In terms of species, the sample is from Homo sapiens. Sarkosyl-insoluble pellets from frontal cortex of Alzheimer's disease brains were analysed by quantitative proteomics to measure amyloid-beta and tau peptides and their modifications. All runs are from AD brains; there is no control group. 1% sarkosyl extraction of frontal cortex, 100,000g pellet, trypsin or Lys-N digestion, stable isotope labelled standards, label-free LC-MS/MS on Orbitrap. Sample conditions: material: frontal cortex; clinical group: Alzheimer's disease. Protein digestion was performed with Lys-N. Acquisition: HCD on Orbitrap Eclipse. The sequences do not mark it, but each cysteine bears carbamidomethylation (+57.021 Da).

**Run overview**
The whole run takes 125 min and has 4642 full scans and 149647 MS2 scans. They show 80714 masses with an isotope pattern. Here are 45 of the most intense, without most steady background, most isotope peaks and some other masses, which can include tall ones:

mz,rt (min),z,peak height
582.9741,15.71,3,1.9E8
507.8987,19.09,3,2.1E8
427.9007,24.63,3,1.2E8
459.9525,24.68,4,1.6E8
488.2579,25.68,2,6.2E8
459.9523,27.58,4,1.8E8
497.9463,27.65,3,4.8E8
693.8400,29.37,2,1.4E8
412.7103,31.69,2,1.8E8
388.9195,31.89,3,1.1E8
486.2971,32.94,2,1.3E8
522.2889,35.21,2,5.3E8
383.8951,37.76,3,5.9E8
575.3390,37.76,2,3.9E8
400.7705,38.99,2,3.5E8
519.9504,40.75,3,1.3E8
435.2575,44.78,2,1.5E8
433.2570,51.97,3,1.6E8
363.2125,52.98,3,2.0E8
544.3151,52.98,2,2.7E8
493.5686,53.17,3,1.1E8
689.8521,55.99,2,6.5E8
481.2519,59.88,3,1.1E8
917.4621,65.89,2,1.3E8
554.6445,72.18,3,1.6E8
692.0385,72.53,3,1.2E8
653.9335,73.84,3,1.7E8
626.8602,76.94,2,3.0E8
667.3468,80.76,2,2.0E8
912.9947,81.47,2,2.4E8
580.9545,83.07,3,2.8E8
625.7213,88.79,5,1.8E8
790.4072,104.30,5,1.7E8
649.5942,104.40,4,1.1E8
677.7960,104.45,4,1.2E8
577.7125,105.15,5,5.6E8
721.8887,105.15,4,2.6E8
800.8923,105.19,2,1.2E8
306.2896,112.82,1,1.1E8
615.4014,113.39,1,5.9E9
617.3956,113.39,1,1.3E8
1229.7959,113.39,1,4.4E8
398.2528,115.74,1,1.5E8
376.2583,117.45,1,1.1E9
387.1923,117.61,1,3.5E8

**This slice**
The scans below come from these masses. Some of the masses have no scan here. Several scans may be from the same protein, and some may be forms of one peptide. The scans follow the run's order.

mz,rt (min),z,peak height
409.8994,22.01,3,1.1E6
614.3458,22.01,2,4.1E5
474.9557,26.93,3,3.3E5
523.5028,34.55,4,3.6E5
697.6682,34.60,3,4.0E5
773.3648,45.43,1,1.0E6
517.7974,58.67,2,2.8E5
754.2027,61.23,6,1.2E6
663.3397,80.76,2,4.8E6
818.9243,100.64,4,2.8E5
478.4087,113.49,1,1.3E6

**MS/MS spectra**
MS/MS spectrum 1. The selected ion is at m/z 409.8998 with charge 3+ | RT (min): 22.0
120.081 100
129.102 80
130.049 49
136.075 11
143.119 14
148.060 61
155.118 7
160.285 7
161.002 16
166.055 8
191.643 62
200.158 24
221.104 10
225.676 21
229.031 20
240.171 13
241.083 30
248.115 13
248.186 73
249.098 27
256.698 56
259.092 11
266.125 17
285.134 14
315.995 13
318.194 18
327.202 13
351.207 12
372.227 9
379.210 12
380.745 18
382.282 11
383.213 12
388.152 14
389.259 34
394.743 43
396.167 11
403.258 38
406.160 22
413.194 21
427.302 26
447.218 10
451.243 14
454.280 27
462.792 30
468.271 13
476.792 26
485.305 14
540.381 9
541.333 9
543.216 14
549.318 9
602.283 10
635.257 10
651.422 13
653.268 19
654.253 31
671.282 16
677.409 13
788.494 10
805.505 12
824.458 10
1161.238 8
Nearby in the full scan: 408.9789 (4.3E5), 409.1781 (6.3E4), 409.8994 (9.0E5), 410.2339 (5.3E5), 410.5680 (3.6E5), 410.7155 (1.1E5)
Proposed peptide: KKAVIQHFQE - confident
Protein: Amyloid-beta precursor protein (APP, P05067)
Marked peaks: {"120.081": "imm F", "129.102": "b2 2+", "130.049": "y1-H2O", "148.060": "y1", "240.171": "b2-NH3", "259.092": "y2-NH3", "379.210": "internal-IQH", "394.743": "b7-NH3 2+", "403.258": "b7 2+", "406.160": "y3-NH3", "413.194": "internal-QHF", "427.302": "b4", "468.271": "b8-NH3 2+", "476.792": "b8 2+", "540.381": "b5", "543.216": "y4-NH3", "651.422": "b6-NH3", "671.282": "y5-NH3", "805.505": "b7"}

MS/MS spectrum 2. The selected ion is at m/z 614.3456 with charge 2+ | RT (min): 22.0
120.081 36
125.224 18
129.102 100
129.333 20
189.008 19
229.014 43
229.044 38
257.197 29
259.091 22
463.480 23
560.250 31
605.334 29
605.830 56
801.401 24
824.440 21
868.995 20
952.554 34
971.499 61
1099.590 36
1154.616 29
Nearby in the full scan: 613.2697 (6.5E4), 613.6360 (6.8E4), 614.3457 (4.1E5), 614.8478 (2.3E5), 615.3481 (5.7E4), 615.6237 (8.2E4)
Proposed peptide: KKAVIQHFQE - confident
Protein: Amyloid-beta precursor protein (APP, P05067)
Marked peaks: {"120.081": "imm F", "257.197": "b2", "259.091": "y2-NH3", "560.250": "y4", "605.334": "prec-H2O 2+", "605.830": "prec-NH3 2+", "801.401": "y6", "971.499": "y8", "1099.590": "y9"}

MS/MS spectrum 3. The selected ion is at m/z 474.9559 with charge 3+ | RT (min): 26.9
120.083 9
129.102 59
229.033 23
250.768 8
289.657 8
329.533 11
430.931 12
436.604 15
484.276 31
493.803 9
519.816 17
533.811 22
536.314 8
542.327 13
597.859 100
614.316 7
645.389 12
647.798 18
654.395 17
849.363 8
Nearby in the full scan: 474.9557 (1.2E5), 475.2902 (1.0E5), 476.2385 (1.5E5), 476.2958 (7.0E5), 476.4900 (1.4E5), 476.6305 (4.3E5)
Proposed peptide: KRGRPAATEVKIP - fairly confident
Protein: PC4 and SFRS1-interacting protein (PSIP1, O75475)
Marked peaks: {"484.276": "b9 2+", "533.811": "b10 2+", "597.859": "b11 2+", "645.389": "b12-H2O 2+", "654.395": "b12 2+"}

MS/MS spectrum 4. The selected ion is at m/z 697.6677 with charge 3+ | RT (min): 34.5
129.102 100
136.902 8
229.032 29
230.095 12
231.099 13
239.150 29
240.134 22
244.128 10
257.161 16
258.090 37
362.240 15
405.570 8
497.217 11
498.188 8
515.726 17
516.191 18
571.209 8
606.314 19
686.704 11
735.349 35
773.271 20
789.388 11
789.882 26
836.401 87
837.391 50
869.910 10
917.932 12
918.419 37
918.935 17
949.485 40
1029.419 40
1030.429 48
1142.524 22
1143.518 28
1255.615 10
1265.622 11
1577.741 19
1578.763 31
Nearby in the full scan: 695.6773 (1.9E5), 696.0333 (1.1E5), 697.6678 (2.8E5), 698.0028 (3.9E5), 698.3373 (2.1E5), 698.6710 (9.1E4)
Proposed peptide: KQPCPSESDIITEEDKSK - fairly confident
Protein: PC4 and SFRS1-interacting protein (PSIP1, O75475)
Marked peaks: {"129.102": "y1-H2O", "230.095": "internal-PC-CO", "231.099": "internal-TE", "239.150": "b2-H2O", "240.134": "b2-NH3", "244.128": "internal-DK", "257.161": "b2", "258.090": "internal-PC", "362.240": "y3", "497.217": "b4-NH3", "516.191": "internal-PSESD", "606.314": "y5", "735.349": "y6", "789.388": "y14 2+", "836.401": "y7", "917.932": "y16 2+", "949.485": "y8", "1029.419": "b9", "1030.429": "b9 13C", "1142.524": "b10", "1143.518": "b10 13C", "1255.615": "b11", "1577.741": "y14"}

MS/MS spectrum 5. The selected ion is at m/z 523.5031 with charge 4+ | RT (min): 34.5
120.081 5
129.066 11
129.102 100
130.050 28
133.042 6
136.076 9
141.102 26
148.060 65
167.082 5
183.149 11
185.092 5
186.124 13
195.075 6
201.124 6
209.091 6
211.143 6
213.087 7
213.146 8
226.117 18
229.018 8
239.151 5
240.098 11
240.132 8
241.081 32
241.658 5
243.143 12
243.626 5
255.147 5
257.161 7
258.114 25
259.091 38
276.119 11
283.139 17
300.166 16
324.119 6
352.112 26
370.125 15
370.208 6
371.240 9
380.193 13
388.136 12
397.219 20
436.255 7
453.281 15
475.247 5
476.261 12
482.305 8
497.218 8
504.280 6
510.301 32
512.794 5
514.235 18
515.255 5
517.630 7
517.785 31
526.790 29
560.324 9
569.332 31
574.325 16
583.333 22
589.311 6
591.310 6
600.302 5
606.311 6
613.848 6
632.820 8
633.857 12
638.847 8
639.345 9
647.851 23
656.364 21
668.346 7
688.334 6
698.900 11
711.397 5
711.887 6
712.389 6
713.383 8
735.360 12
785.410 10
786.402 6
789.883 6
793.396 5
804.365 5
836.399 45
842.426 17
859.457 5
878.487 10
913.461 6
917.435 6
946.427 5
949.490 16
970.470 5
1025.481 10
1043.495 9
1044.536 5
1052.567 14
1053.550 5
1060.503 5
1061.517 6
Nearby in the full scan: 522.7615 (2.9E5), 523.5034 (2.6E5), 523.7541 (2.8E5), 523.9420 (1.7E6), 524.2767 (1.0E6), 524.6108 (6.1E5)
The same neutral mass as scan 4, at another charge and at about the same time. Recurring here: that scan's b2, y5, y6, y7 and y8.
Proposed peptide: KQPCPSESDIITEEDKSK - fairly confident
Protein: PC4 and SFRS1-interacting protein (PSIP1, O75475)
Marked peaks: {"120.081": "b2-H2O 2+", "129.102": "y1-H2O", "133.042": "imm C(cam)", "239.151": "b2-H2O", "240.132": "b2-NH3", "257.161": "b2", "475.247": "y8 2+", "497.218": "b4-NH3", "514.235": "b4", "589.311": "y10 2+", "606.311": "y5", "632.820": "y11 2+", "688.334": "y12-H2O 2+", "735.360": "y6", "836.399": "y7", "949.490": "y8"}

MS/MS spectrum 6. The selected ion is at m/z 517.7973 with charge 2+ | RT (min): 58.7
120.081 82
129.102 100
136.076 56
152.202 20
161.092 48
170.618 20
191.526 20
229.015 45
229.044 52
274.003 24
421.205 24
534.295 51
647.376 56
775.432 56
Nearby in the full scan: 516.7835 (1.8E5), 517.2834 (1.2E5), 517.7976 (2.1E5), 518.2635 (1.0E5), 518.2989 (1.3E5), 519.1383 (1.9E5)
Proposed peptide: KEYIIQVAA - confident
Protein: Ciliary neurotrophic factor receptor subunit alpha (CNTFR, P26992)
Marked peaks: {"136.076": "imm Y", "161.092": "y2", "421.205": "b3", "534.295": "b4", "647.376": "b5", "775.432": "b6"}

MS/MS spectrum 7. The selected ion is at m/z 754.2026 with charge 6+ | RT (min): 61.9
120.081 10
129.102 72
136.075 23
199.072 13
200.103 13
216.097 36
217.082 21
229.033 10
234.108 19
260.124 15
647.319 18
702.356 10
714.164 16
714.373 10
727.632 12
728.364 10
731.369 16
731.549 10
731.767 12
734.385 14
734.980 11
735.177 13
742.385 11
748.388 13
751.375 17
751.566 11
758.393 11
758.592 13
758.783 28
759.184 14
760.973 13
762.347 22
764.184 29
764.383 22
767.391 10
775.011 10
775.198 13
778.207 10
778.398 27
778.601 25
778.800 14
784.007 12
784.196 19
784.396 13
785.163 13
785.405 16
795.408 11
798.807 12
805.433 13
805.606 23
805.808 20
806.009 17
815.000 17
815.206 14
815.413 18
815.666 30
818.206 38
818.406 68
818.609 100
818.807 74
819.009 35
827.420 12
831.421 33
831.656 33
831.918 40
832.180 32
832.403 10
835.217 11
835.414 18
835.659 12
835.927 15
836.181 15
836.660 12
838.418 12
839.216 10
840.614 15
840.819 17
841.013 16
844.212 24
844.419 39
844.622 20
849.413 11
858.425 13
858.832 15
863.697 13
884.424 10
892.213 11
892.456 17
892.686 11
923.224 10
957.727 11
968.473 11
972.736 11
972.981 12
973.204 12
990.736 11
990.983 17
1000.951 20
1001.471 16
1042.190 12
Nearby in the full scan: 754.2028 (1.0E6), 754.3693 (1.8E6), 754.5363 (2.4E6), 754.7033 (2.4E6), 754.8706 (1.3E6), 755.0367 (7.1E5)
Proposed peptide: not identified

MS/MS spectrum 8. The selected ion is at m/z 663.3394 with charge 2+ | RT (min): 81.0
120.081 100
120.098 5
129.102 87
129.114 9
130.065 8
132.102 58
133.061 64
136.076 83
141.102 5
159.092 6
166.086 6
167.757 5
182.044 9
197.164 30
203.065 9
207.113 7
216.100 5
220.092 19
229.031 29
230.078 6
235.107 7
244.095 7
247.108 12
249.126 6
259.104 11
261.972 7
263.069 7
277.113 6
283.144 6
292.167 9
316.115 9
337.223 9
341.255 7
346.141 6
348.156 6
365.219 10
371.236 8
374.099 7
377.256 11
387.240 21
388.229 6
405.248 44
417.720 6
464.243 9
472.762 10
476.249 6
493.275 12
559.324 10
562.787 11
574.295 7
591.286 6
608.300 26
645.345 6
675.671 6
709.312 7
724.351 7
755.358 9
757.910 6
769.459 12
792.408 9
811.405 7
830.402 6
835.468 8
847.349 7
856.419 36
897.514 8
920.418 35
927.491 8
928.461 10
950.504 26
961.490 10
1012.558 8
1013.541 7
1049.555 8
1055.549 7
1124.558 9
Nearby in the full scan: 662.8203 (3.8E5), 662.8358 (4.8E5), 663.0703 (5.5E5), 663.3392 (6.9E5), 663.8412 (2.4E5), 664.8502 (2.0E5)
Proposed peptide: KLVFFAEDVGSN - confident
Protein: Amyloid-beta precursor protein (APP, P05067)
Marked peaks: {"120.081": "imm F", "133.061": "y1", "203.065": "y2-NH3", "220.092": "y2", "259.104": "y3-H2O", "277.113": "y3", "316.115": "internal-AED", "341.255": "b3", "348.156": "internal-FAE", "835.468": "b7", "950.504": "b8", "1049.555": "b9"}

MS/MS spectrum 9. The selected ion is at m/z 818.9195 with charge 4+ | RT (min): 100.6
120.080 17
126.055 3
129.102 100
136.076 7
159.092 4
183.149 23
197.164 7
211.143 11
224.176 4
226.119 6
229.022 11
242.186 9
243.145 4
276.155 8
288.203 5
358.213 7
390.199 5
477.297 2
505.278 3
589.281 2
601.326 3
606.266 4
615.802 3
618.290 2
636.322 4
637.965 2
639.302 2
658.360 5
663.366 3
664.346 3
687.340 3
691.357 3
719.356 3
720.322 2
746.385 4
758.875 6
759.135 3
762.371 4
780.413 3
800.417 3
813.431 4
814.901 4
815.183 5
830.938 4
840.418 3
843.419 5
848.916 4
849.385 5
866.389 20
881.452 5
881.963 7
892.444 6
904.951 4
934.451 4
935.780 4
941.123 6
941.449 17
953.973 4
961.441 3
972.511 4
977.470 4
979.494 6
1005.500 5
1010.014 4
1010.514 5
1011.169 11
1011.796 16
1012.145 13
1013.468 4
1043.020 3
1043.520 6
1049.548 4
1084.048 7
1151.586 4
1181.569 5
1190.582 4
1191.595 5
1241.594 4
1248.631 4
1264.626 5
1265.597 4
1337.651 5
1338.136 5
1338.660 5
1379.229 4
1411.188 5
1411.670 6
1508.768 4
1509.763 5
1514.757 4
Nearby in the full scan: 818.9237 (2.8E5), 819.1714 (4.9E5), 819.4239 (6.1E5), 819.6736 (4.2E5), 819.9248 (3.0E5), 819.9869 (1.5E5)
Proposed peptide: KLPIFFFGTHETAFLGPKDIFPYSENKE - fairly confident
Protein: PC4 and SFRS1-interacting protein (PSIP1, O75475)
Marked peaks: {"120.080": "imm F", "136.076": "imm Y", "224.176": "b2-H2O", "242.186": "b2", "276.155": "y2", "358.213": "internal-PIF", "390.199": "y3", "505.278": "internal-PIFF", "606.266": "y5", "762.371": "y13 2+", "866.389": "y7", "892.444": "y15 2+", "941.123": "y24 3+", "941.449": "y24 3+ 13C", "1011.169": "y26 3+", "1013.468": "y8", "1043.020": "y18 2+", "1043.520": "y18 2+ 13C", "1181.569": "y21-H2O 2+", "1190.582": "y21 2+", "1337.651": "y23 2+", "1411.188": "y24 2+"}

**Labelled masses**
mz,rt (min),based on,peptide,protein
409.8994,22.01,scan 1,KKAVIQHFQE,APP
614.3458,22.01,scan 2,KKAVIQHFQE,APP
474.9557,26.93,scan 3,KRGRPAATEVKIP,PSIP1
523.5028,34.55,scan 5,KQPCPSESDIITEEDKSK,PSIP1
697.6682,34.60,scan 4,KQPCPSESDIITEEDKSK,PSIP1
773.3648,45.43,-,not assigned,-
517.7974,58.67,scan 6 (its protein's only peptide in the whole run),KEYIIQVAA,CNTFR (rests on one peptide)
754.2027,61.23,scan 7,not assigned,-
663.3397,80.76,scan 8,KLVFFAEDVGSN,APP
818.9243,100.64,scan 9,KLPIFFFGTHETAFLGPKDIFPYSENKE,PSIP1
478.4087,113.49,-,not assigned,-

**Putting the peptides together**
- Scans 1, 2 and 8: 2 peptides of Amyloid-beta precursor protein (APP, P05067). These scans cover residues 428-437 and 687-698 of its 770 residues.
- Scans 3, 4, 5 and 9: 3 peptides of PC4 and SFRS1-interacting protein (PSIP1, O75475). These scans cover residues 39-66, 179-191 and 201-218 of its 530 residues.